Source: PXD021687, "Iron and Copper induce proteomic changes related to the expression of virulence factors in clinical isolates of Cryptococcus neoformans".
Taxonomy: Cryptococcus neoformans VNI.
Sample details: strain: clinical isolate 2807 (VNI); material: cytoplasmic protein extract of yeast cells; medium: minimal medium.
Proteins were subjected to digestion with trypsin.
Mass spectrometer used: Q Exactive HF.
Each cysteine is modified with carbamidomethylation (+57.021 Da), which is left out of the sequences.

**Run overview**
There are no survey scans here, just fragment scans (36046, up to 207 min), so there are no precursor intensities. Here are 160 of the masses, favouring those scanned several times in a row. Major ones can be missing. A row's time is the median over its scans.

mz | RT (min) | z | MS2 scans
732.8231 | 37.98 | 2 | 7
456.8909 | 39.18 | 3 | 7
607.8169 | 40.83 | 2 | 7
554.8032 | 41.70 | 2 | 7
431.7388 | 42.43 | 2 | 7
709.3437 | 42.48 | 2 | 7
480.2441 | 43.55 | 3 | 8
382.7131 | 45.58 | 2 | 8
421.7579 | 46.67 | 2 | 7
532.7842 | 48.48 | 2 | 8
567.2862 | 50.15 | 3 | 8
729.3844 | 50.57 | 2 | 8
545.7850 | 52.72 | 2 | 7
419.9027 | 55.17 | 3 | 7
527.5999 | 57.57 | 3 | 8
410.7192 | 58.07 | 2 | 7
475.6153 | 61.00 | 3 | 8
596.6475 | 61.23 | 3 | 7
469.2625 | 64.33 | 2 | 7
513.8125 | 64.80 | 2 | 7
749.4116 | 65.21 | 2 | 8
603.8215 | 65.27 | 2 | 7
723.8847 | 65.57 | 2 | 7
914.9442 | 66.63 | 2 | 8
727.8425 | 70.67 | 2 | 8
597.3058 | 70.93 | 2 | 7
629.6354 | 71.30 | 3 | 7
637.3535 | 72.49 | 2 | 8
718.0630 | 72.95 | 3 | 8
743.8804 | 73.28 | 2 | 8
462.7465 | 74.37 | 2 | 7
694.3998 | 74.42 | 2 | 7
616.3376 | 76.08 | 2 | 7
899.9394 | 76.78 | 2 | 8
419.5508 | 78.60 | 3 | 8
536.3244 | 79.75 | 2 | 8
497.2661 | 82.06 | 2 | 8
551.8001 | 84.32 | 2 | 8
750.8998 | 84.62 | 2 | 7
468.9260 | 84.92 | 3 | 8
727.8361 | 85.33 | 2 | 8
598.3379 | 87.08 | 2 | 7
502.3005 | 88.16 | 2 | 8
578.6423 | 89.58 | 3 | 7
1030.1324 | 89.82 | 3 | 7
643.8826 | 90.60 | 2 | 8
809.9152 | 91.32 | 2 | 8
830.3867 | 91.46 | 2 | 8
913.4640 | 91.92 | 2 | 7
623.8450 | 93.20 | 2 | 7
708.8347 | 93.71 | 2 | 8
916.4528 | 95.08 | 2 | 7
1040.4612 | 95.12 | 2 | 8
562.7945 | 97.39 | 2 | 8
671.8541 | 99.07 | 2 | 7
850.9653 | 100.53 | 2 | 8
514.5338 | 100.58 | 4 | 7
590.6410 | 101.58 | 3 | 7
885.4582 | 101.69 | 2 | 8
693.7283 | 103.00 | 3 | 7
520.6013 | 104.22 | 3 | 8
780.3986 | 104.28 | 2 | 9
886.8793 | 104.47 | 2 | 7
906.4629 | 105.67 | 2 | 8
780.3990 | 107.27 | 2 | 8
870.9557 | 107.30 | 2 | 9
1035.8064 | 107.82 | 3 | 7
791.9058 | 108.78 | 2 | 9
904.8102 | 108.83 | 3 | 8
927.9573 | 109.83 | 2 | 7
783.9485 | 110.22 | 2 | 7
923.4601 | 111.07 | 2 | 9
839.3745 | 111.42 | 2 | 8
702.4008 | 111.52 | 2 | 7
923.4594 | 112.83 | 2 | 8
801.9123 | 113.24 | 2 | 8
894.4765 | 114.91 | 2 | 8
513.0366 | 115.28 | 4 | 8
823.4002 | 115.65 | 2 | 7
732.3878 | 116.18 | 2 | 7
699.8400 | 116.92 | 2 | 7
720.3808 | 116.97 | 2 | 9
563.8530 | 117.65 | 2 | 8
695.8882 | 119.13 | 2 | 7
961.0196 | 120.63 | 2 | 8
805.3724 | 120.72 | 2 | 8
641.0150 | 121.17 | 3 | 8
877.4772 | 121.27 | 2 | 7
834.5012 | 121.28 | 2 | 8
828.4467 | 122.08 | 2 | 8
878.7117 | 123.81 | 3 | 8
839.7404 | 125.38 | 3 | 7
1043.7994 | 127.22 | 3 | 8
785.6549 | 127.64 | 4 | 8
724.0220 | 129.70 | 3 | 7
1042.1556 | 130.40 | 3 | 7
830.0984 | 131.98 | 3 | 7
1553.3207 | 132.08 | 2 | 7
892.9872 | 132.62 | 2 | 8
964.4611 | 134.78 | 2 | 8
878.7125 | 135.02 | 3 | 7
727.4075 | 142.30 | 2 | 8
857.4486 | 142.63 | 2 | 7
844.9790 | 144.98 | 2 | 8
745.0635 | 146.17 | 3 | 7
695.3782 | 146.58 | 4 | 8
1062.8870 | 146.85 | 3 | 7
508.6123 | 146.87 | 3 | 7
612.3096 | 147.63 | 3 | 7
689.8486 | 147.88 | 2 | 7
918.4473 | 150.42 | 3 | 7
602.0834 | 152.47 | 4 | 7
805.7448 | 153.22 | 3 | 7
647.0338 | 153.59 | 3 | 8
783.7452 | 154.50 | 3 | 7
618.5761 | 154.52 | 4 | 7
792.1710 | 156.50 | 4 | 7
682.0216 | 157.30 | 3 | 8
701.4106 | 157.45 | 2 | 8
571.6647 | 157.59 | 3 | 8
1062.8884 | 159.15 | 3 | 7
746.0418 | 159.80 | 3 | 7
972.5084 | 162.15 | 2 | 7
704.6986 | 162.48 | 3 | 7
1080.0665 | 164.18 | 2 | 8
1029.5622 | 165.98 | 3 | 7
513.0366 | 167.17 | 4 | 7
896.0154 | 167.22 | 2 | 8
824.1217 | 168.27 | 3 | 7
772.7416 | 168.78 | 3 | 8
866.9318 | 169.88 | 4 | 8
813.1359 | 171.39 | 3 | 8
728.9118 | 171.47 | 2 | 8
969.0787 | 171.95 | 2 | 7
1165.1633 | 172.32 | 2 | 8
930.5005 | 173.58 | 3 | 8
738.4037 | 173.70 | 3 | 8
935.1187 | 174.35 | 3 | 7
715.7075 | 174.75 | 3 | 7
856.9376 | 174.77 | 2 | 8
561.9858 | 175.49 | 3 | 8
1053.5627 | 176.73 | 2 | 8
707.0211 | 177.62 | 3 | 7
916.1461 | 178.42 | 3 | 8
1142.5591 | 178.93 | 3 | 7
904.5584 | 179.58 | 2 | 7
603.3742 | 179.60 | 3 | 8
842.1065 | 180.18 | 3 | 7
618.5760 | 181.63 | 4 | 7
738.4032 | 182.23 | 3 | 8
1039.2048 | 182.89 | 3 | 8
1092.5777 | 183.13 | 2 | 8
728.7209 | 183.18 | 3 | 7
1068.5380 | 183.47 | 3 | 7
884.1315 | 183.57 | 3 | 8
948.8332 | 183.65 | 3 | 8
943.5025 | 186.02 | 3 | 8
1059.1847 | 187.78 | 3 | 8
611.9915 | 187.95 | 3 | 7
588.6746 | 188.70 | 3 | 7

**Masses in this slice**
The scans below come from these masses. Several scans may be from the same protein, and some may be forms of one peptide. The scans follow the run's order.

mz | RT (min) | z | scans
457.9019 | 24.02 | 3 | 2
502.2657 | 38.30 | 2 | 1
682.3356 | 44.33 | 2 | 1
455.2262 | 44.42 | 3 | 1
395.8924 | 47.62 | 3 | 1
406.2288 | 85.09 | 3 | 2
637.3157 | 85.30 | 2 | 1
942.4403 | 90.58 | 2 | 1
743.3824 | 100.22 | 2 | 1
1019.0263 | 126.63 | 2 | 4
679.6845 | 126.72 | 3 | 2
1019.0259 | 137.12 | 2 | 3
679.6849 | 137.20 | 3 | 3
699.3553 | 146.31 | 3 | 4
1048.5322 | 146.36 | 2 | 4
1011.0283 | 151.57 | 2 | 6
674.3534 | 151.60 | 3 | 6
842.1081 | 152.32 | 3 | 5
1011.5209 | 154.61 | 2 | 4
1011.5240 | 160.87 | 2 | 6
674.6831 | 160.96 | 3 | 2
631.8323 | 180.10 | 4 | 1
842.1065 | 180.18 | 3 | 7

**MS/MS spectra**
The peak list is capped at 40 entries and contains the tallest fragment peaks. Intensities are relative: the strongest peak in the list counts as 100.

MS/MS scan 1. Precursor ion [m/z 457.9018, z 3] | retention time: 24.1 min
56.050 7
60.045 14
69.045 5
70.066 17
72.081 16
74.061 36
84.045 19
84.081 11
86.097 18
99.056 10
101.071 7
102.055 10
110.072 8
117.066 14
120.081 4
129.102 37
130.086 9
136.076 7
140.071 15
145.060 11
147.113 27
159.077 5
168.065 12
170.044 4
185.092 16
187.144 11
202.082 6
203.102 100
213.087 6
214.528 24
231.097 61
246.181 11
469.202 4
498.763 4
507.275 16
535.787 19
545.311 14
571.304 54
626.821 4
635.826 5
Annotation: y1 +K (147.113) | y1++ (74.061) | y2 +V (246.181) | y5 +PAM (545.311) | y9++ (507.275) | y10++ +G (535.787) | y11++ +A (571.304) | y12++ +E (635.826) | b2 +TE (231.097) | y1-H2O (129.102) | y1-NH3 (130.086) | y9-NH3++ (498.763) | y12-H2O++ (626.821) | b2-H2O (213.087) | a2 (203.102) | P immonium (70.066) | V immonium (72.081) | E-H2O immonium (84.045) | K-NH3 immonium (84.081) | E immonium (102.055)
Sequence: TEAGPNEKPAMVK, probability 99%
From: Small subunit ribosomal protein S15 (CNAG_06633, J9VNW6)

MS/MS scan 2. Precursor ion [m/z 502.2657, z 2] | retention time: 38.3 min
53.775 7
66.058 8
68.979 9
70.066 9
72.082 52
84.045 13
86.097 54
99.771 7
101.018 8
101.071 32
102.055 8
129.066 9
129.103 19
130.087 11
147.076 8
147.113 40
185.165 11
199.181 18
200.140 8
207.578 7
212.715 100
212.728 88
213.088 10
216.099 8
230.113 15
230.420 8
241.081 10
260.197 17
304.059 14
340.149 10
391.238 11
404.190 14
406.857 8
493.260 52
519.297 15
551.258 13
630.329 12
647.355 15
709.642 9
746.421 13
Annotation: y1 +K (147.113) | y2 +L (260.197) | y3 +M (391.238) | y4 +Q (519.297) | y5 +Q (647.355) | y6 +V (746.421) | y1-H2O (129.103) | y1-NH3 (130.087) | y5-NH3 (630.329) | b2-NH3 (241.081) | b3-NH3 (340.149) | a1 (101.071) | a2 (230.113) | prec-H2O++ (493.260) | V immonium (72.082) | E-H2O immonium (84.045) | L/I immonium (86.097) | E immonium (102.055)
Sequence: QEVQQMLK, probability 99%
From: alcohol dehydrogenase (NADP(+)) (CNAG_02903, J9VHW0)

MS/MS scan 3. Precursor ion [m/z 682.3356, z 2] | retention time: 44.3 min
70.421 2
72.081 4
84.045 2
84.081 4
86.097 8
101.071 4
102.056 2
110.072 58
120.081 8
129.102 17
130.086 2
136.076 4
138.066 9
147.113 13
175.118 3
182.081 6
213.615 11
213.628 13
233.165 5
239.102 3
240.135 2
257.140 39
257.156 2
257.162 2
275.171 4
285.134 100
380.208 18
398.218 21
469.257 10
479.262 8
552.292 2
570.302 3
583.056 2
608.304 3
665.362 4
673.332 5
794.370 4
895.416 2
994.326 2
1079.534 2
Annotation: y1 +K (147.113) | y2 +Q (275.171) | y4 +GF (479.262) | y5 +E (608.304) | y7 +GE (794.370) | y8 +T (895.416) | y10 +IA (1079.534) | b2 +HF (285.134) | b3 +I (398.218) | b4 +A (469.257) | b5 +T (570.302) | y1-H2O (129.102) | y1-NH3 (130.086) | y2-H2O (257.162) | b3-H2O (380.208) | b5-H2O (552.292) | a2 (257.140) | prec-H2O++ (673.332) | E-H2O immonium (84.045) | K-NH3 immonium (84.081) | L/I immonium (86.097) | Q immonium (101.071) | E immonium (102.056) | H immonium (110.072) | F immonium (120.081)
Sequence: HFIATGEEGFQK, probability 99%
From: alcohol dehydrogenase (NADP(+)) (CNAG_02903, J9VHW0)

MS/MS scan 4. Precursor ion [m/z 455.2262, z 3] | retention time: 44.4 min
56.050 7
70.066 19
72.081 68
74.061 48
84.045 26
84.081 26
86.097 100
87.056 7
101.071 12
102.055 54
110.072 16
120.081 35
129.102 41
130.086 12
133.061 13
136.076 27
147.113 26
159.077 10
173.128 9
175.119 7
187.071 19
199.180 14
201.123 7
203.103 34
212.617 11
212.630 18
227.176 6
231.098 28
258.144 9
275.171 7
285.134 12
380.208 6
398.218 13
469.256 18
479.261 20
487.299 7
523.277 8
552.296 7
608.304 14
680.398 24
Same neutral mass as scan 3, at another charge and at about the same time. The peaks in common include that scan's b2, b3, b4, y1, y2, y4 and y5.
Annotation: y1 +K (147.113) | y1++ (74.061) | y2 +Q (275.171) | y4 +GF (479.261) | y5 +E (608.304) | b2 +HF (285.134) | b3 +I (398.218) | b4 +A (469.256) | y1-H2O (129.102) | y1-NH3 (130.086) | y2-NH3 (258.144) | b3-H2O (380.208) | b5-H2O (552.296) | internal-TG (159.077) | internal-GE (187.071) | E-H2O immonium (84.045) | K-NH3 immonium (84.081) | L/I immonium (86.097) | Q immonium (101.071) | E immonium (102.055) | H immonium (110.072) | F immonium (120.081)
Sequence: HFIATGEEGFQK, probability 99%
From: alcohol dehydrogenase (NADP(+)) (CNAG_02903, J9VHW0)

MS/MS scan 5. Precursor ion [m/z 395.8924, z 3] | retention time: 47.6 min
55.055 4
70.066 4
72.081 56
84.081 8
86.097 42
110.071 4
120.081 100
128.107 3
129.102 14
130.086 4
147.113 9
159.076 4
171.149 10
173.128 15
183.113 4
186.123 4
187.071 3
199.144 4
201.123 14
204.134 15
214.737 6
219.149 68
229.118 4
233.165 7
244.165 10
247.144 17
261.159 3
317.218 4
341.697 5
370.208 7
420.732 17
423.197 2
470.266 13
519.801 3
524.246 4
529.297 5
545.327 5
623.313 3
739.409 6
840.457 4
Annotation: y1 +K (147.113) | y2 +G (204.134) | y3 +I (317.218) | y5 +EV (545.327) | y6++ +H (341.697) | y7 +G (739.409) | y7++ (370.208) | y8 +T (840.457) | y8++ (420.732) | y9++ +V (470.266) | y10++ +V (519.801) | b2 +FV (247.144) | y1-H2O (129.102) | y1-NH3 (130.086) | y2-H2O (186.123) | a2 (219.149) | internal-TG (159.076) | internal-VV-CO (171.149) | internal-VT-CO (173.128) | internal-VT-H2O (183.113) | internal-VV (199.144) | internal-VT (201.123) | internal-EV (229.118) | internal-GHEV (423.197) | V immonium (72.081) | K-NH3 immonium (84.081) | L/I immonium (86.097) | H immonium (110.071) | F immonium (120.081)
Sequence: FVVTGHEVIGK, probability 99%
From: alcohol dehydrogenase (NADP(+)) (CNAG_02903, J9VHW0)

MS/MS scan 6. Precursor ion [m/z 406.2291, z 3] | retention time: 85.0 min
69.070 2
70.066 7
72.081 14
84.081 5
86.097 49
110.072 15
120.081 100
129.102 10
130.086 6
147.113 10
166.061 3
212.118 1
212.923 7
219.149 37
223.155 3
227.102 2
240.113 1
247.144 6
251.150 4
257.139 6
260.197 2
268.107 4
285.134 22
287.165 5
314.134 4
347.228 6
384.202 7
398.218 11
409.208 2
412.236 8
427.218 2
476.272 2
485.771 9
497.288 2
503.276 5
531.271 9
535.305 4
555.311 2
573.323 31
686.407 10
Annotation: y1 +K (147.113) | y2 +L (260.197) | y3 +S (347.228) | y4 +E (476.272) | y5 +P (573.323) | y5++ (287.165) | y6 +I (686.407) | y7++ +H (412.236) | y8++ +F (485.771) | y9++ +V (535.305) | b2 +FV (247.144) | b4 +FH (531.271) | y1-H2O (129.102) | y1-NH3 (130.086) | y5-H2O (555.311) | a2 (219.149) | a4 (503.276) | internal-HI-CO (223.155) | internal-PE (227.102) | internal-HI (251.150) | internal-FH-CO (257.139) | internal-FH (285.134) | internal-PES (314.134) | internal-VFH (384.202) | internal-FHI (398.218) | internal-IPES (427.218) | internal-VFHI (497.288) | P immonium (70.066) | V immonium (72.081) | K-NH3 immonium (84.081) | L/I immonium (86.097) | H immonium (110.072) | F immonium (120.081)
Sequence: FVFHIPESLK, probability 99%
From: alcohol dehydrogenase (NADP(+)) (CNAG_02903, J9VHW0)

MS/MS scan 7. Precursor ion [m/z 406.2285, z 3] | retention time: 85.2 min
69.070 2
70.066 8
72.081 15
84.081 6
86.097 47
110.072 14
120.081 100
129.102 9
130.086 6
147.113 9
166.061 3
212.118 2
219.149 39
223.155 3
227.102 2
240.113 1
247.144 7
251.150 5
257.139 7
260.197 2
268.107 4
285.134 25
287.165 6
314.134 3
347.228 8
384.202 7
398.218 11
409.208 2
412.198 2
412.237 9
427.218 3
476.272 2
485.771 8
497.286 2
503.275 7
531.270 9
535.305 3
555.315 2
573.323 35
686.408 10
The same precursor as scan 6 and at about the same time. Shared peaks include scan 6's y3, y4, y5, y5++, y6, y7++, y8++ and y9++.
Annotation: y1 +K (147.113) | y2 +L (260.197) | y3 +S (347.228) | y4 +E (476.272) | y5 +P (573.323) | y5++ (287.165) | y6 +I (686.408) | y7++ +H (412.237) | y8++ +F (485.771) | y9++ +V (535.305) | b2 +FV (247.144) | b4 +FH (531.270) | y1-H2O (129.102) | y1-NH3 (130.086) | y5-H2O (555.315) | a2 (219.149) | a4 (503.275) | internal-HI-CO (223.155) | internal-PE (227.102) | internal-HI (251.150) | internal-FH-CO (257.139) | internal-FH (285.134) | internal-PES (314.134) | internal-VFH (384.202) | internal-FHI (398.218) | internal-IPES (427.218) | internal-VFHI (497.286) | P immonium (70.066) | V immonium (72.081) | K-NH3 immonium (84.081) | L/I immonium (86.097) | H immonium (110.072) | F immonium (120.081)
Sequence: FVFHIPESLK, probability 99%
From: alcohol dehydrogenase (NADP(+)) (CNAG_02903, J9VHW0)

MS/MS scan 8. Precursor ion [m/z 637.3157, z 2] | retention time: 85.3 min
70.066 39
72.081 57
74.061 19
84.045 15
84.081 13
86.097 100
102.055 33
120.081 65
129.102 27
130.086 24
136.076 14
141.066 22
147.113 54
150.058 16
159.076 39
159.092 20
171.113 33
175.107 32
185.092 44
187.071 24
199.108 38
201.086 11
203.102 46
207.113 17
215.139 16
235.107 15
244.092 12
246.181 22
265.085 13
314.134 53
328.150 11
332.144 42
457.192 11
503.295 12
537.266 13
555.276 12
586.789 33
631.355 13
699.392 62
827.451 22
Annotation: y1 +K (147.113) | y2 +V (246.181) | y4 +AW (503.295) | y5 +Q (631.355) | y9++ (586.789) | b2 +TP (199.108) | b3 +E (328.150) | b4 +E (457.192) | y1-H2O (129.102) | y1-NH3 (130.086) | a1 (74.061) | a2 (171.113) | P immonium (70.066) | V immonium (72.081) | E-H2O immonium (84.045) | K-NH3 immonium (84.081) | E immonium (102.055) | W immonium (159.092)
Sequence: TPEEWQAWVK, probability 99%
From: protein-serine/threonine phosphatase (CNAG_03052, J9VHI5)

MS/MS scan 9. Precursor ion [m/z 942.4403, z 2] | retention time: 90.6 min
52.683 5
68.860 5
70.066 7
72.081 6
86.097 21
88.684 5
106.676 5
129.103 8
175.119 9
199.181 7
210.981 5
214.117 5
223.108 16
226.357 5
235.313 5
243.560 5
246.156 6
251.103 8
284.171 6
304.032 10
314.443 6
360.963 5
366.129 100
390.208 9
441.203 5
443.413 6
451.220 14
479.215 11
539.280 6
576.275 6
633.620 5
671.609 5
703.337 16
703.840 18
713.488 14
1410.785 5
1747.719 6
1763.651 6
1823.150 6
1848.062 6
Annotation: y1 +R (175.119) | y3 +TN (390.208) | y14++ (703.337) | b2 +SY (251.103) | b3 +D (366.129) | b4 +L (479.215) | b5 +P (576.275) | a2 (223.108) | a4 (451.220) | P immonium (70.066) | L/I immonium (86.097) | y14++ iso1 (703.840)
Sequence: SYDLPSGSGPISFADTNR, probability 90%
From: T-cell immunomodulatory protein TIP C2 domain-containing protein (CNAG_07315, J9VG36)

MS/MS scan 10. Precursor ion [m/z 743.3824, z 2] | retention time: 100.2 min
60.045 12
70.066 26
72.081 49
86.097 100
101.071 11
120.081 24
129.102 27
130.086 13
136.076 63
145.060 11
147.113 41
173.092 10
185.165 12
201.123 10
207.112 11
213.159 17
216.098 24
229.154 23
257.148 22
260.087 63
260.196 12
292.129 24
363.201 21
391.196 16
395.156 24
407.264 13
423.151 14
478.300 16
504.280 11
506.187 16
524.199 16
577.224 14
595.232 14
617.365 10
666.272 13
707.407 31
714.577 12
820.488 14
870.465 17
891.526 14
Annotation: y1 +K (147.113) | y2 +I (260.196) | y3 +F (407.264) | y4 +A (478.300) | y6 +TQ (707.407) | y7 +L (820.488) | y8 +A (891.526) | b2 +SG (145.060) | b3 +D (260.087) | b4 +Y (423.151) | b5 +T (524.199) | b6 +A (595.232) | b7 +A (666.272) | y1-H2O (129.102) | y1-NH3 (130.086) | b5-H2O (506.187) | b6-H2O (577.224) | a1 (60.045) | a4 (395.156) | internal-TA (173.092) | L/I immonium (86.097) | Q immonium (101.071) | F immonium (120.081) | Y immonium (136.076)
Sequence: SGDYTAALTQAFIK, probability 99%
From: protein-serine/threonine phosphatase (CNAG_03052, J9VHI5)
Further peaks fit a co-eluting peptide: AYGVLLPEEGVALR, 2+, precursor 743.92. Ions: b3 (292.129) | b4 (391.196) | b5 (504.280) | b6 (617.365) | y8 (870.465)

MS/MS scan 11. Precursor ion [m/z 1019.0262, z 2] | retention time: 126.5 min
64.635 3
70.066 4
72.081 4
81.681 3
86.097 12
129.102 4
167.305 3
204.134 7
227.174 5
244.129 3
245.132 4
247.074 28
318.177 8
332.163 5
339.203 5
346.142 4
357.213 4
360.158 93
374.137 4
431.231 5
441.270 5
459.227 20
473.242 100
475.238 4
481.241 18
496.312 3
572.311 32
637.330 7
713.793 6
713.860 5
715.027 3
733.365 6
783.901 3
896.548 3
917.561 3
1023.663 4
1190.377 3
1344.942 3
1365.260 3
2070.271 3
Annotation: y2 +GK (204.134) | y3 +N (318.177) | y4 +Y (481.241) | y6 +GV (637.330) | y14++ (733.365) | b2 +DM (247.074) | b3 +I (360.158) | b4 +I (473.242) | b5 +V (572.311) | y1-H2O (129.102) | a3 (332.163) | internal-II (227.174) | internal-GSV (244.129) | internal-MI (245.132) | internal-IGSV (357.213) | internal-PEM[Oxidation] (374.137) | P immonium (70.066) | V immonium (72.081) | L/I immonium (86.097)
Sequence: DMIIVPEM[Oxidation]IGSVVGVYNGK, probability 90%
From: Small subunit ribosomal protein S15 (CNAG_06633, J9VNW6)

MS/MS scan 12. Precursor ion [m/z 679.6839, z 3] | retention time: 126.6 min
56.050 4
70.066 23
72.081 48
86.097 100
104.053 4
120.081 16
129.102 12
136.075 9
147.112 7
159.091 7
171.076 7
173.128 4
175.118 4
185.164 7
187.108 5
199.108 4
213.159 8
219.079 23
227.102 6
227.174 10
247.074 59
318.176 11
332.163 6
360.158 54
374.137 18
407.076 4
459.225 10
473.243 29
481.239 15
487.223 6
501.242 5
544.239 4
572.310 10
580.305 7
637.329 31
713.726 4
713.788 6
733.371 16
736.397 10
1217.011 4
The same neutral mass as scan 11, in a different charge state and at about the same time. The peaks in common include scan 11's b2, b3, b4, b5, y3, y4, y6 and y14++.
Annotation: y1 +K (147.112) | y3 +NG (318.176) | y4 +Y (481.239) | y5 +V (580.305) | y6 +G (637.329) | y7 +V (736.397) | y14++ (733.371) | b2 +DM (247.074) | b3 +I (360.158) | b4 +I (473.243) | b5 +V (572.310) | y1-H2O (129.102) | y2-NH3 (187.108) | a2 (219.079) | a3 (332.163) | internal-IV-CO (185.164) | internal-PE-CO (199.108) | internal-IV (213.159) | internal-PE (227.102) | internal-II (227.174) | internal-PEM[Oxidation] (374.137) | internal-PEM[Oxidation]I (487.223) | internal-PEM[Oxidation]IG (544.239) | P immonium (70.066) | V immonium (72.081) | L/I immonium (86.097) | M immonium (104.053) | Y immonium (136.075)
Sequence: DMIIVPEM[Oxidation]IGSVVGVYNGK, probability 99%
From: Small subunit ribosomal protein S15 (CNAG_06633, J9VNW6)

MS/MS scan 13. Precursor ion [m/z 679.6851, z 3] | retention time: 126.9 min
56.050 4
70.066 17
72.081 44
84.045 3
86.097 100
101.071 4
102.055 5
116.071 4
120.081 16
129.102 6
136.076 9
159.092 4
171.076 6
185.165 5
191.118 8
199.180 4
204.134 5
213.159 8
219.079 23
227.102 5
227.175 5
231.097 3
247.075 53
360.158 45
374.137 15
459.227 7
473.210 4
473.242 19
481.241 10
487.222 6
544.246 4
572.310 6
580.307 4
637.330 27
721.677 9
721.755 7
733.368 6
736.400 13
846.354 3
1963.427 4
The same precursor as scan 12 and at about the same time. Recurring here: that scan's b3, b4, b5, y4, y5, y6, y7 and y14++.
Annotation: y2 +GK (204.134) | y4 +YN (481.241) | y5 +V (580.307) | y6 +G (637.330) | y7 +V (736.400) | y14++ (733.368) | b2 +DM (247.075) | b3 +I (360.158) | b4 +I (473.242) | b5 +V (572.310) | y1-H2O (129.102) | a2 (219.079) | internal-IV-CO (185.165) | internal-II-CO (199.180) | internal-IV (213.159) | internal-PE (227.102) | internal-II (227.175) | internal-PEM[Oxidation] (374.137) | internal-PEM[Oxidation]I (487.222) | internal-PEM[Oxidation]IG (544.246) | P immonium (70.066) | V immonium (72.081) | E-H2O immonium (84.045) | L/I immonium (86.097) | E immonium (102.055) | Y immonium (136.076)
Sequence: DMIIVPEM[Oxidation]IGSVVGVYNGK, probability 99%
From: Small subunit ribosomal protein S15 (CNAG_06633, J9VNW6)

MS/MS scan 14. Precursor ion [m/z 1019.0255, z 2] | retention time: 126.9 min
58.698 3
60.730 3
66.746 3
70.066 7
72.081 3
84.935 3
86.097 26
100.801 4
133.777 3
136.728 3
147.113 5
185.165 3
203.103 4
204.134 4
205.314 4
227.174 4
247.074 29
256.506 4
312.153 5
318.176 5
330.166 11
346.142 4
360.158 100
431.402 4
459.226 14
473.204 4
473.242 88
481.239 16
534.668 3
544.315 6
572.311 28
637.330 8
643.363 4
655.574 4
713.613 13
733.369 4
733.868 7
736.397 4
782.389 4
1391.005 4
The same precursor as scan 11 and at about the same time. The peaks in common include that scan's b3, b4, b5, y2, y3, y4, y6 and y14++.
Annotation: y1 +K (147.113) | y2 +G (204.134) | y3 +N (318.176) | y4 +Y (481.239) | y6 +GV (637.330) | y7 +V (736.397) | y14++ (733.369) | b2 +DM (247.074) | b3 +I (360.158) | b4 +I (473.242) | b5 +V (572.311) | a5 (544.315) | internal-II (227.174) | internal-VPEM[Oxidation] (473.204) | P immonium (70.066) | V immonium (72.081) | L/I immonium (86.097) | y14++ iso1 (733.868)
Sequence: DMIIVPEM[Oxidation]IGSVVGVYNGK, probability 99%
From: Small subunit ribosomal protein S15 (CNAG_06633, J9VNW6)

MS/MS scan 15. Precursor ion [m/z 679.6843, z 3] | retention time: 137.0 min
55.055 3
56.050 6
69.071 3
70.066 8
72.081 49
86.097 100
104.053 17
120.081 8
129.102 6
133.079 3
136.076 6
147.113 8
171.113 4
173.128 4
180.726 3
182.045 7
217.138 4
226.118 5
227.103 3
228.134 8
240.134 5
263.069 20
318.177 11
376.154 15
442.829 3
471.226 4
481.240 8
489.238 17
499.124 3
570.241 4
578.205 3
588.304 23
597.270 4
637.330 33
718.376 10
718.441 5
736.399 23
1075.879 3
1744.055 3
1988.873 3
Same precursor as scan 12, but 10 min later. A modification may sit on another residue here, which would move the fragments between the two sites. Recurring here: scan 12's y1, y3, y4, y6 and y7.
Annotation: y1 +K (147.113) | y3 +NG (318.177) | y4 +Y (481.240) | y6 +GV (637.330) | y7 +V (736.399) | b2 +DM[Oxidation] (263.069) | b3 +I (376.154) | b4 +I (489.238) | b5 +V (588.304) | y1-H2O (129.102) | b4-H2O (471.226) | internal-IG (171.113) | internal-PE (227.103) | P immonium (70.066) | V immonium (72.081) | L/I immonium (86.097) | M immonium (104.053) | Y immonium (136.076)
Sequence: DM[Oxidation]IIVPEMIGSVVGVYNGK, probability 99%
From: Small subunit ribosomal protein S15 (CNAG_06633, J9VNW6)

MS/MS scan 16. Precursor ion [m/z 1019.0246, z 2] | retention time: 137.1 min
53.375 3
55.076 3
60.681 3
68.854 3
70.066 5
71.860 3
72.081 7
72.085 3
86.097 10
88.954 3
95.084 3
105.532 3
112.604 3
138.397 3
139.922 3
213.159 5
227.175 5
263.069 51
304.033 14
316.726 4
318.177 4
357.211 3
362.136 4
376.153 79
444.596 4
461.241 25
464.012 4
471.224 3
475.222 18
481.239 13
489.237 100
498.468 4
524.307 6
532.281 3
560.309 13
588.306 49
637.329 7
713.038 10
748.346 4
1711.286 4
Same precursor as scan 14, but 10 min later. A modification may sit on another residue here, which would move the fragments between the two sites. The peaks in common include that scan's y3, y4 and y6.
Annotation: y3 +NGK (318.177) | y4 +Y (481.239) | y6 +GV (637.329) | b2 +DM[Oxidation] (263.069) | b3 +I (376.153) | b4 +I (489.237) | b5 +V (588.306) | b4-H2O (471.224) | b5-CH4SO (524.307) | a4 (461.241) | a5 (560.309) | internal-IV (213.159) | internal-II (227.175) | internal-IGSV (357.211) | P immonium (70.066) | V immonium (72.081) | L/I immonium (86.097)
Sequence: DM[Oxidation]IIVPEMIGSVVGVYNGK, probability 90%
From: Small subunit ribosomal protein S15 (CNAG_06633, J9VNW6)

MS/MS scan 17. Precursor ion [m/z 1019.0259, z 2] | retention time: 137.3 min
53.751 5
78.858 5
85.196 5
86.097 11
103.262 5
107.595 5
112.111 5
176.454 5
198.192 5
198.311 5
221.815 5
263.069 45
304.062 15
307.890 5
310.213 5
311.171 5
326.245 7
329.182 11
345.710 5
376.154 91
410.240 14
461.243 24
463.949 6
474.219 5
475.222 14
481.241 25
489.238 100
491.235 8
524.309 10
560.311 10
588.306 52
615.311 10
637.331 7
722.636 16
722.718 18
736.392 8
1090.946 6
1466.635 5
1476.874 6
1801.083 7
Same precursor as scan 14, but 10 min later. A modification may sit on another residue here, which would move the fragments between the two sites. Recurring here: that scan's y4, y6 and y7.
Annotation: y4 (481.241) | y6 +GV (637.331) | y7 +V (736.392) | b2 +DM[Oxidation] (263.069) | b3 +I (376.154) | b4 +I (489.238) | b5 +V (588.306) | b5-CH4SO (524.309) | a4 (461.243) | a5 (560.311) | internal-IVP (310.213) | internal-IIV (326.245) | L/I immonium (86.097)
Sequence: DM[Oxidation]IIVPEMIGSVVGVYNGK, probability 90%
From: Small subunit ribosomal protein S15 (CNAG_06633, J9VNW6)

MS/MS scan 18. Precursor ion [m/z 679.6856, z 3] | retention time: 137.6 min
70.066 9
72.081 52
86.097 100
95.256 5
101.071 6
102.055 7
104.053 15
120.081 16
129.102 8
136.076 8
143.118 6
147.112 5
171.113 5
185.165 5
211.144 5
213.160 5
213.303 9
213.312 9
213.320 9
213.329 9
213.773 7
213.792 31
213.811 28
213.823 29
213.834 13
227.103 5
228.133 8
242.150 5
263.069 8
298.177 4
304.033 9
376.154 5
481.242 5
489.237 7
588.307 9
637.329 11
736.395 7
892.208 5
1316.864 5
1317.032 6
The same neutral mass as scan 16, at another charge and at about the same time. Recurring here: scan 16's b2, b3, b4, b5, y4 and y6.
Annotation: y1 +K (147.112) | y4 +YNG (481.242) | y6 +GV (637.329) | y7 +V (736.395) | b2 +DM[Oxidation] (263.069) | b3 +I (376.154) | b4 +I (489.237) | b5 +V (588.307) | y1-H2O (129.102) | internal-IG-CO (143.118) | internal-IG (171.113) | internal-IV-CO (185.165) | internal-IV (213.160) | internal-PE (227.103) | P immonium (70.066) | V immonium (72.081) | L/I immonium (86.097) | E immonium (102.055) | M immonium (104.053) | Y immonium (136.076)
Sequence: DM[Oxidation]IIVPEMIGSVVGVYNGK, probability 90%
From: Small subunit ribosomal protein S15 (CNAG_06633, J9VNW6)

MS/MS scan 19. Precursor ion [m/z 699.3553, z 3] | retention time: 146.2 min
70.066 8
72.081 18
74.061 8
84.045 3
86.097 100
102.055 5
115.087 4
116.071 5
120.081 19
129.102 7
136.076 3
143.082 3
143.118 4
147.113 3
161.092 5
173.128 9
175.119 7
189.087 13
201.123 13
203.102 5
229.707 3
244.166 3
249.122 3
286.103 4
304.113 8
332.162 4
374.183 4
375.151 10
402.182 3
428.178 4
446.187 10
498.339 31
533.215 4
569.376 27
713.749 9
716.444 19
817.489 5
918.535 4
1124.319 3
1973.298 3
Annotation: y1 +R (175.119) | y4 +PLI (498.339) | y5 +A (569.376) | y6 +F (716.444) | y7 +T (817.489) | y8 +T (918.535) | b2 +ST (189.087) | b3 +D (304.113) | b4 +A (375.151) | b5 +A (446.187) | b6 +S (533.215) | b3-H2O (286.103) | b5-H2O (428.178) | a2 (161.092) | internal-AA-CO (115.087) | internal-AA (143.082) | internal-TT (203.102) | internal-TF (249.122) | internal-SML (332.162) | internal-LCAG (402.182) | P immonium (70.066) | T immonium (74.061) | L/I immonium (86.097) | F immonium (120.081)
Sequence: STDAASMLCAGITTFAPLIR, probability 99%
From: alcohol dehydrogenase (NADP(+)) (CNAG_02903, J9VHW0)

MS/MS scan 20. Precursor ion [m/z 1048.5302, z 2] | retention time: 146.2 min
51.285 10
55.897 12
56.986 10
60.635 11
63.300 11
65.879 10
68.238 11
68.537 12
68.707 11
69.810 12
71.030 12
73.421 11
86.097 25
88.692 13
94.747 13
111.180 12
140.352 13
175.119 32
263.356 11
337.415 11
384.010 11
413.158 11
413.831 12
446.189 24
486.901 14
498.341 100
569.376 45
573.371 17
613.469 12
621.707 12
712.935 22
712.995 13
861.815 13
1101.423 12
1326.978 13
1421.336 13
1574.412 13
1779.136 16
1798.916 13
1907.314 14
Same neutral mass as scan 19, at another charge and at about the same time. The peaks in common include scan 19's b5, y1, y4 and y5.
Annotation: y1 +R (175.119) | y4 +PLI (498.341) | y5 +A (569.376) | b5 (446.189) | L/I immonium (86.097)
Sequence: STDAASMLCAGITTFAPLIR, probability 60%
From: alcohol dehydrogenase (NADP(+)) (CNAG_02903, J9VHW0), if the peptide is right

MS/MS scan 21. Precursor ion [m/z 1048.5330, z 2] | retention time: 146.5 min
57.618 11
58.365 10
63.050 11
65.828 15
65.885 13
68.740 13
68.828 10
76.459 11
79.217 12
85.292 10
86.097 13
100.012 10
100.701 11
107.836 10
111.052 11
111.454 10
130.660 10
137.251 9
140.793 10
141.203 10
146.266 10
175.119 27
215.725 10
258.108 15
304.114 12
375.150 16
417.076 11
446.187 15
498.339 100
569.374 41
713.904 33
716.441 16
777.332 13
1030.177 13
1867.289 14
The same neutral mass as scan 19, in a different charge state and at about the same time. The peaks in common include scan 19's b3, b4, b5, y1, y4, y5 and y6.
Annotation: y1 +R (175.119) | y4 +PLI (498.339) | y5 +A (569.374) | y6 +F (716.441) | b3 +STD (304.114) | b4 +A (375.150) | b5 +A (446.187) | internal-DAA (258.108) | L/I immonium (86.097)
Sequence: STDAASMLCAGITTFAPLIR, probability 90%
From: alcohol dehydrogenase (NADP(+)) (CNAG_02903, J9VHW0)

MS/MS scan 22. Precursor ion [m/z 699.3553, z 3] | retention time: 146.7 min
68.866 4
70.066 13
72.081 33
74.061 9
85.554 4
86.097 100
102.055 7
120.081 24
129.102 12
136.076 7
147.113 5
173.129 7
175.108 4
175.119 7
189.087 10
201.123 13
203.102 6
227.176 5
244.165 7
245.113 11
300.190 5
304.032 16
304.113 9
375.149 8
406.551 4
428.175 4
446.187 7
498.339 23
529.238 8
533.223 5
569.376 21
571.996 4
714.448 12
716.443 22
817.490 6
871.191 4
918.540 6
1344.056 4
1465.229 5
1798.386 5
The same precursor as scan 19 and at about the same time. Recurring here: scan 19's b5, b6, y1, y4, y5, y6, y7 and y8.
Annotation: y1 +R (175.119) | y4 +PLI (498.339) | y5 +A (569.376) | y6 +F (716.443) | y7 +T (817.490) | y8 +T (918.540) | b2 +ST (189.087) | b3 +D (304.113) | b4 +A (375.149) | b5 +A (446.187) | b6 +S (533.223) | b5-H2O (428.175) | internal-TT-CO (175.108) | internal-TT (203.102) | internal-LI (227.176) | P immonium (70.066) | T immonium (74.061) | L/I immonium (86.097) | F immonium (120.081)
Sequence: STDAASMLCAGITTFAPLIR, probability 99%
From: alcohol dehydrogenase (NADP(+)) (CNAG_02903, J9VHW0)

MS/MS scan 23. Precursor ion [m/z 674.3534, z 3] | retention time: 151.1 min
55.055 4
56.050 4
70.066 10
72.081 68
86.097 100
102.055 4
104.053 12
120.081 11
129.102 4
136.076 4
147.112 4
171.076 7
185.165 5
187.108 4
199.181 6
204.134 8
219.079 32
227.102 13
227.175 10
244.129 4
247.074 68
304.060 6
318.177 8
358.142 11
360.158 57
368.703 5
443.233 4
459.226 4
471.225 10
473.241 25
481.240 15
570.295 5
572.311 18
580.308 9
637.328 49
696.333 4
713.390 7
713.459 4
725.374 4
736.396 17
Compared with scan 12, this peptide measures about 15.99 Da lighter. Recurring here: that scan's b4, b5, y1, y3, y4, y5, y6 and y7. Shifted by that mass, divided by the ion's charge: that scan's y14++ to 725.374.
Annotation: y1 +K (147.112) | y2 +G (204.134) | y3 +N (318.177) | y4 +Y (481.240) | y5 +V (580.308) | y6 +G (637.328) | y7 +V (736.396) | y7++ (368.703) | y14++ (725.374) | b2 +DM (247.074) | b3 +I (360.158) | b4 +I (473.241) | b5 +V (572.311) | y1-H2O (129.102) | y2-NH3 (187.108) | a2 (219.079) | internal-II-CO (199.181) | internal-PE (227.102) | internal-II (227.175) | internal-GSV (244.129) | internal-PEM (358.142) | internal-PEMI (471.225) | P immonium (70.066) | V immonium (72.081) | L/I immonium (86.097) | E immonium (102.055) | M immonium (104.053) | Y immonium (136.076)
Sequence: DMIIVPEMIGSVVGVYNGK, probability 99%
From: Small subunit ribosomal protein S15 (CNAG_06633, J9VNW6)

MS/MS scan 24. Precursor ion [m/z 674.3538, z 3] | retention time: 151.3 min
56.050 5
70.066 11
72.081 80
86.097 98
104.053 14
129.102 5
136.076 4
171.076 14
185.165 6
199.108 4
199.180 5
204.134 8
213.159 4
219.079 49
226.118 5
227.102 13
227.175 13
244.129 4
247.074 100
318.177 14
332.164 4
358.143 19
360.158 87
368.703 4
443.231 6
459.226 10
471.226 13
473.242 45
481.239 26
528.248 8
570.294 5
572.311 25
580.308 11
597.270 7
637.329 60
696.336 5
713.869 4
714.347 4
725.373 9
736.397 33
The same precursor as scan 23 and at about the same time. Shared peaks include that scan's y2, y3, y4, y5, y6, y7, y7++ and y14++.
Annotation: y2 +GK (204.134) | y3 +N (318.177) | y4 +Y (481.239) | y5 +V (580.308) | y6 +G (637.329) | y7 +V (736.397) | y7++ (368.703) | y14++ (725.373) | b2 +DM (247.074) | b3 +I (360.158) | b4 +I (473.242) | b5 +V (572.311) | y1-H2O (129.102) | a2 (219.079) | a3 (332.164) | internal-IV-CO (185.165) | internal-PE-CO (199.108) | internal-II-CO (199.180) | internal-IV (213.159) | internal-GSV-H2O (226.118) | internal-PE (227.102) | internal-II (227.175) | internal-GSV (244.129) | internal-PEM (358.143) | internal-PEMI (471.226) | internal-PEMIG (528.248) | P immonium (70.066) | V immonium (72.081) | L/I immonium (86.097) | M immonium (104.053) | Y immonium (136.076)
Sequence: DMIIVPEMIGSVVGVYNGK, probability 99%
From: Small subunit ribosomal protein S15 (CNAG_06633, J9VNW6)

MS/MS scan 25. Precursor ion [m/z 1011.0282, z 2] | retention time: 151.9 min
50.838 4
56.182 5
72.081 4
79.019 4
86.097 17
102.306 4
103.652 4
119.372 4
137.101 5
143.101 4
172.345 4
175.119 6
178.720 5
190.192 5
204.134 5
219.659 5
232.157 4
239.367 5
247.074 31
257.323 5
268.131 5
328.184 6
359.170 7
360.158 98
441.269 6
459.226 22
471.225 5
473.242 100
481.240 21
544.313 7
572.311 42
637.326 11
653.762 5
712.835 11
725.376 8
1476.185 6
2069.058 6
Same neutral mass as scan 24, in a different charge state. Recurring here: scan 24's b2, b3, b4, b5, y2, y4, y6 and y14++.
Annotation: y2 +GK (204.134) | y4 +YN (481.240) | y6 +GV (637.326) | y14++ (725.376) | b2 +DM (247.074) | b3 +I (360.158) | b4 +I (473.242) | b5 +V (572.311) | a5 (544.313) | internal-PEMI (471.225) | V immonium (72.081) | L/I immonium (86.097)
Sequence: DMIIVPEMIGSVVGVYNGK, probability 90%
From: Small subunit ribosomal protein S15 (CNAG_06633, J9VNW6)

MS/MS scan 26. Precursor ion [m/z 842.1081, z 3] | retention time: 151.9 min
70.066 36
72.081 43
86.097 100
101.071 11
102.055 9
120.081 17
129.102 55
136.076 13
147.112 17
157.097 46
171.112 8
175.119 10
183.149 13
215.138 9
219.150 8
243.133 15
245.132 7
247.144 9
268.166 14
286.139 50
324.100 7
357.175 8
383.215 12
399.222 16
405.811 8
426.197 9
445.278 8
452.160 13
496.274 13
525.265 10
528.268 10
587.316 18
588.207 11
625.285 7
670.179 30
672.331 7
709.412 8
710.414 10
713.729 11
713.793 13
Annotation: y1 +R (175.119) | y3 +HA (383.215) | y6 +NLV (709.412) | b2 +GV (157.097) | b3 +E (286.139) | b4 +L (399.222) | b5 +E (528.268) | b6-NH3 (625.285) | a2 (129.102) | internal-EL-CO (215.138) | internal-EL (243.133) | internal-LEN (357.175) | V immonium (72.081) | L/I immonium (86.097) | E immonium (102.055) | F immonium (120.081)
Sequence: GVELENLLDLSNEEFINLVHAR, probability 90%
From: Small subunit ribosomal protein S15 (CNAG_06633, J9VNW6)

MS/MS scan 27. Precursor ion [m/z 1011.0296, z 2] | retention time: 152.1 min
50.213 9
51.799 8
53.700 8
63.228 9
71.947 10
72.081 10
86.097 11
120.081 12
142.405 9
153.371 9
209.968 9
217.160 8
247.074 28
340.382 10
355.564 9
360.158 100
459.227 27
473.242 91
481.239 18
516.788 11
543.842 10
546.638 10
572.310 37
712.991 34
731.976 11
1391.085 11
Same precursor as scan 25 and at about the same time. The peaks in common include that scan's b2, b3, b4, b5 and y4.
Annotation: y4 (481.239) | b2 +DM (247.074) | b3 +I (360.158) | b4 +I (473.242) | b5 +V (572.310) | V immonium (72.081) | L/I immonium (86.097)
Sequence: DMIIVPEMIGSVVGVYNGK, probability 90%
From: Small subunit ribosomal protein S15 (CNAG_06633, J9VNW6)

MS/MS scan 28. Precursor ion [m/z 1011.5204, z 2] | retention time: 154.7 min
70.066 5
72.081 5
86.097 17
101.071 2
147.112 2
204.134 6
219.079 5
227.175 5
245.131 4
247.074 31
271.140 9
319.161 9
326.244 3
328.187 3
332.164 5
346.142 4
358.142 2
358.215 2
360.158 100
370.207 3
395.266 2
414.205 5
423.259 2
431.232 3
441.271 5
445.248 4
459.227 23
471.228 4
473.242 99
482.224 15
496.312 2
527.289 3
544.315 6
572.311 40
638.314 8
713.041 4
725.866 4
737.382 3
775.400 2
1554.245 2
Relative to scan 27, this peptide measures about 0.98 Da heavier. Shared peaks include that scan's b2, b3, b4 and b5. Moved by the same mass: scan 27's y4 to 482.224.
Annotation: y1 +K (147.112) | y2 +G (204.134) | y3 +N[Deamidated] (319.161) | y4 +Y (482.224) | y6 +GV (638.314) | y7 +V (737.382) | y14++ (725.866) | y15++ +V (775.400) | b2 +DM (247.074) | b3 +I (360.158) | b4 +I (473.242) | b5 +V (572.311) | a2 (219.079) | a3 (332.164) | a4 (445.248) | a5 (544.315) | internal-II (227.175) | internal-MI (245.131) | internal-IIV (326.244) | internal-PEM (358.142) | internal-MII (358.215) | internal-PEMI (471.228) | P immonium (70.066) | V immonium (72.081) | L/I immonium (86.097)
Sequence: DMIIVPEMIGSVVGVYN[Deamidated]GK, probability 95%
From: Small subunit ribosomal protein S15 (CNAG_06633, J9VNW6)

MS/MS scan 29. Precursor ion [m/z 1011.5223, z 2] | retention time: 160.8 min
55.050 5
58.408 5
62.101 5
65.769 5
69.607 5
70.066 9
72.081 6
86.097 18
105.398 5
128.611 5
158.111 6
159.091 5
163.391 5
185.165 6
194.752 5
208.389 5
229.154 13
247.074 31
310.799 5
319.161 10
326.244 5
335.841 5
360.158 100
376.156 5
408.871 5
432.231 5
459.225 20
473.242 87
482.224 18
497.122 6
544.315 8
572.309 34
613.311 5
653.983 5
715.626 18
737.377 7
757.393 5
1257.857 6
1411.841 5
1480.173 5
Annotation: nothing assigned
Sequence: not identified

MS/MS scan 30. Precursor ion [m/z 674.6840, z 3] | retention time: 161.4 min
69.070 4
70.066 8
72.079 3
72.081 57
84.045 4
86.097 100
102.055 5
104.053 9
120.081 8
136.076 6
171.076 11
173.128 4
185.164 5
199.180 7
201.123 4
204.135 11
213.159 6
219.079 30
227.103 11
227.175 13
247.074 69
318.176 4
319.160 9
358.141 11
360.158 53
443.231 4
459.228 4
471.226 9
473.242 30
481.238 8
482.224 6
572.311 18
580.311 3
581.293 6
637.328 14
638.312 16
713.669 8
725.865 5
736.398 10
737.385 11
The same neutral mass as scan 28, at another charge, but 7 min later. The peaks in common include scan 28's b4, b5, y2, y3, y4, y6, y7 and y14++.
Annotation: y2 +GK (204.135) | y3 +N[Deamidated] (319.160) | y4 +Y (482.224) | y5 +V (581.293) | y6 +G (638.312) | y7 +V (737.385) | y14++ (725.865) | b2 +DM (247.074) | b3 +I (360.158) | b4 +I (473.242) | b5 +V (572.311) | a2 (219.079) | internal-IV-CO (185.164) | internal-II-CO (199.180) | internal-IV (213.159) | internal-PE (227.103) | internal-II (227.175) | internal-PEM (358.141) | internal-PEMI (471.226) | P immonium (70.066) | V immonium (72.081) | E-H2O immonium (84.045) | L/I immonium (86.097) | E immonium (102.055) | M immonium (104.053) | Y immonium (136.076)
Sequence: DMIIVPEMIGSVVGVYN[Deamidated]GK, probability 85%
From: Small subunit ribosomal protein S15 (CNAG_06633, J9VNW6)

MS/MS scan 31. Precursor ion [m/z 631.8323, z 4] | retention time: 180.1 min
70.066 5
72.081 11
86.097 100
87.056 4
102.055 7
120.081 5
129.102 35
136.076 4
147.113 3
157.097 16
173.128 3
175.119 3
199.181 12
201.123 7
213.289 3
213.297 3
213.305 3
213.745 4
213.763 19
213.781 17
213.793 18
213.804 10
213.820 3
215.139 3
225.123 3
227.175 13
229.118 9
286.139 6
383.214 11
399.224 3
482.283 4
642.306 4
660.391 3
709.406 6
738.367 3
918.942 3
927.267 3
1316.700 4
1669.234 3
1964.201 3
Same neutral mass as scan 26, at another charge, but 28 min later. Shared peaks include scan 26's b2, b3, b4, y1, y3 and y6.
Annotation: y1 +R (175.119) | y3 +HA (383.214) | y4 +V (482.283) | y6 +NL (709.406) | b2 +GV (157.097) | b3 +E (286.139) | b4 +L (399.224) | b6 +EN (642.306) | b7-NH3 (738.367) | a2 (129.102) | internal-LS-CO (173.128) | internal-LL-CO (199.181) | internal-LS (201.123) | internal-LL (227.175) | internal-VE (229.118) | V immonium (72.081) | L/I immonium (86.097) | N immonium (87.056) | E immonium (102.055) | F immonium (120.081)
Sequence: GVELENLLDLSNEEFINLVHAR, probability 90%
From: Small subunit ribosomal protein S15 (CNAG_06633, J9VNW6)

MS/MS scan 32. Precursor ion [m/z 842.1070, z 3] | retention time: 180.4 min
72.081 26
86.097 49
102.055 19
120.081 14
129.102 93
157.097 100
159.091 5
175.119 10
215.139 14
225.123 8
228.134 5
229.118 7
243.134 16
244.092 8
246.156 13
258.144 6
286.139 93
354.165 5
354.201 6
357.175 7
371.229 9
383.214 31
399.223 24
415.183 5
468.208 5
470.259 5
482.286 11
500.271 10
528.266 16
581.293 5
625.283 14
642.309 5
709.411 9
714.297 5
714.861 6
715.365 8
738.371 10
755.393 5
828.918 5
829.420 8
Same neutral mass as scan 31, at another charge and at about the same time. The peaks in common include scan 31's b2, b3, b4, b6, y1, y3, y4 and y6.
Annotation: y1 +R (175.119) | y2 +A (246.156) | y3 +H (383.214) | y4 +V (482.286) | y6 +NL (709.411) | y12++ (714.861) | y14++ +DL (828.918) | b2 +GV (157.097) | b3 +E (286.139) | b4 +L (399.223) | b5 +E (528.266) | b6 +N (642.309) | b7 +L (755.393) | b6-NH3 (625.283) | b7-NH3 (738.371) | a2 (129.102) | a3 (258.144) | a4 (371.229) | a5 (500.271) | internal-EL-CO (215.139) | internal-EL-H2O (225.123) | internal-NL (228.134) | internal-VE (229.118) | internal-EL (243.134) | internal-EN (244.092) | internal-LEN (357.175) | internal-LENL (470.259) | V immonium (72.081) | L/I immonium (86.097) | E immonium (102.055) | F immonium (120.081) | y12++ iso1 (715.365) | y14++ iso1 (829.420)
Sequence: GVELENLLDLSNEEFINLVHAR, probability 99%
From: Small subunit ribosomal protein S15 (CNAG_06633, J9VNW6)

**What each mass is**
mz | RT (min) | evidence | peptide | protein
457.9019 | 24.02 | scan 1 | TEAGPNEKPAMVK | Small subunit ribosomal protein S15 (J9VNW6)
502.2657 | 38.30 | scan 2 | QEVQQMLK | alcohol dehydrogenase (NADP(+)) (J9VHW0)
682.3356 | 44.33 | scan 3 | HFIATGEEGFQK | alcohol dehydrogenase (NADP(+)) (J9VHW0)
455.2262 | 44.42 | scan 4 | HFIATGEEGFQK | alcohol dehydrogenase (NADP(+)) (J9VHW0)
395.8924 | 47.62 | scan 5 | FVVTGHEVIGK | alcohol dehydrogenase (NADP(+)) (J9VHW0)
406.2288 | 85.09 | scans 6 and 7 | FVFHIPESLK | alcohol dehydrogenase (NADP(+)) (J9VHW0)
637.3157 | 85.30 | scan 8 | TPEEWQAWVK | protein-serine/threonine phosphatase (J9VHI5)
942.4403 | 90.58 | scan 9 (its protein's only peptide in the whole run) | SYDLPSGSGPISFADTNR | T-cell immunomodulatory protein TIP C2 domain-containing protein (J9VG36) (rests on one peptide)
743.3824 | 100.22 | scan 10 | SGDYTAALTQAFIK | protein-serine/threonine phosphatase (J9VHI5)
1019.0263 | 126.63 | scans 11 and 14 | DMIIVPEM[Oxidation]IGSVVGVYNGK | Small subunit ribosomal protein S15 (J9VNW6)
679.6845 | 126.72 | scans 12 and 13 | DMIIVPEM[Oxidation]IGSVVGVYNGK | Small subunit ribosomal protein S15 (J9VNW6)
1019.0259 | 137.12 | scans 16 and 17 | DM[Oxidation]IIVPEMIGSVVGVYNGK | Small subunit ribosomal protein S15 (J9VNW6)
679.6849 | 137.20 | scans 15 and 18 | DM[Oxidation]IIVPEMIGSVVGVYNGK | Small subunit ribosomal protein S15 (J9VNW6)
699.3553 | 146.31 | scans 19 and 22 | STDAASMLCAGITTFAPLIR | alcohol dehydrogenase (NADP(+)) (J9VHW0)
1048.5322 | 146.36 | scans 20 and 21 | STDAASMLCAGITTFAPLIR | alcohol dehydrogenase (NADP(+)) (J9VHW0)
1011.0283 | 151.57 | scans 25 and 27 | DMIIVPEMIGSVVGVYNGK | Small subunit ribosomal protein S15 (J9VNW6)
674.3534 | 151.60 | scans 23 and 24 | DMIIVPEMIGSVVGVYNGK | Small subunit ribosomal protein S15 (J9VNW6)
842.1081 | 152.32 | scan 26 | GVELENLLDLSNEEFINLVHAR | Small subunit ribosomal protein S15 (J9VNW6)
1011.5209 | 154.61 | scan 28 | DMIIVPEMIGSVVGVYN[Deamidated]GK | Small subunit ribosomal protein S15 (J9VNW6)
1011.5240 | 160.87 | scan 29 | unknown | -
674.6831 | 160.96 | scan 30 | DMIIVPEMIGSVVGVYN[Deamidated]GK | Small subunit ribosomal protein S15 (J9VNW6)
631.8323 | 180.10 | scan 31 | GVELENLLDLSNEEFINLVHAR | Small subunit ribosomal protein S15 (J9VNW6)
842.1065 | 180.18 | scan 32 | GVELENLLDLSNEEFINLVHAR | Small subunit ribosomal protein S15 (J9VNW6)

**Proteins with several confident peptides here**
- Scans 1, 11, 12, 13, 14, 15, 16, 17, 18, 23, 24, 25, 26, 27, 28, 30, 31 and 32: 3 peptides of Small subunit ribosomal protein S15 (CNAG_06633, J9VNW6). These scans cover residues 26-47, 72-84 and 89-107 of its 150 residues.
- Scans 2, 3, 4, 5, 6, 7, 19, 21 and 22: 5 peptides of alcohol dehydrogenase (NADP(+)) (CNAG_02903, J9VHW0). These scans cover residues 63-73, 144-173, 225-236 and 303-310 of its 353 residues. Scan 20 may belong here too.
- Scans 8 and 10: 2 peptides of protein-serine/threonine phosphatase (CNAG_03052, J9VHI5). These scans cover residues 116-129 and 322-331 of its 552 residues.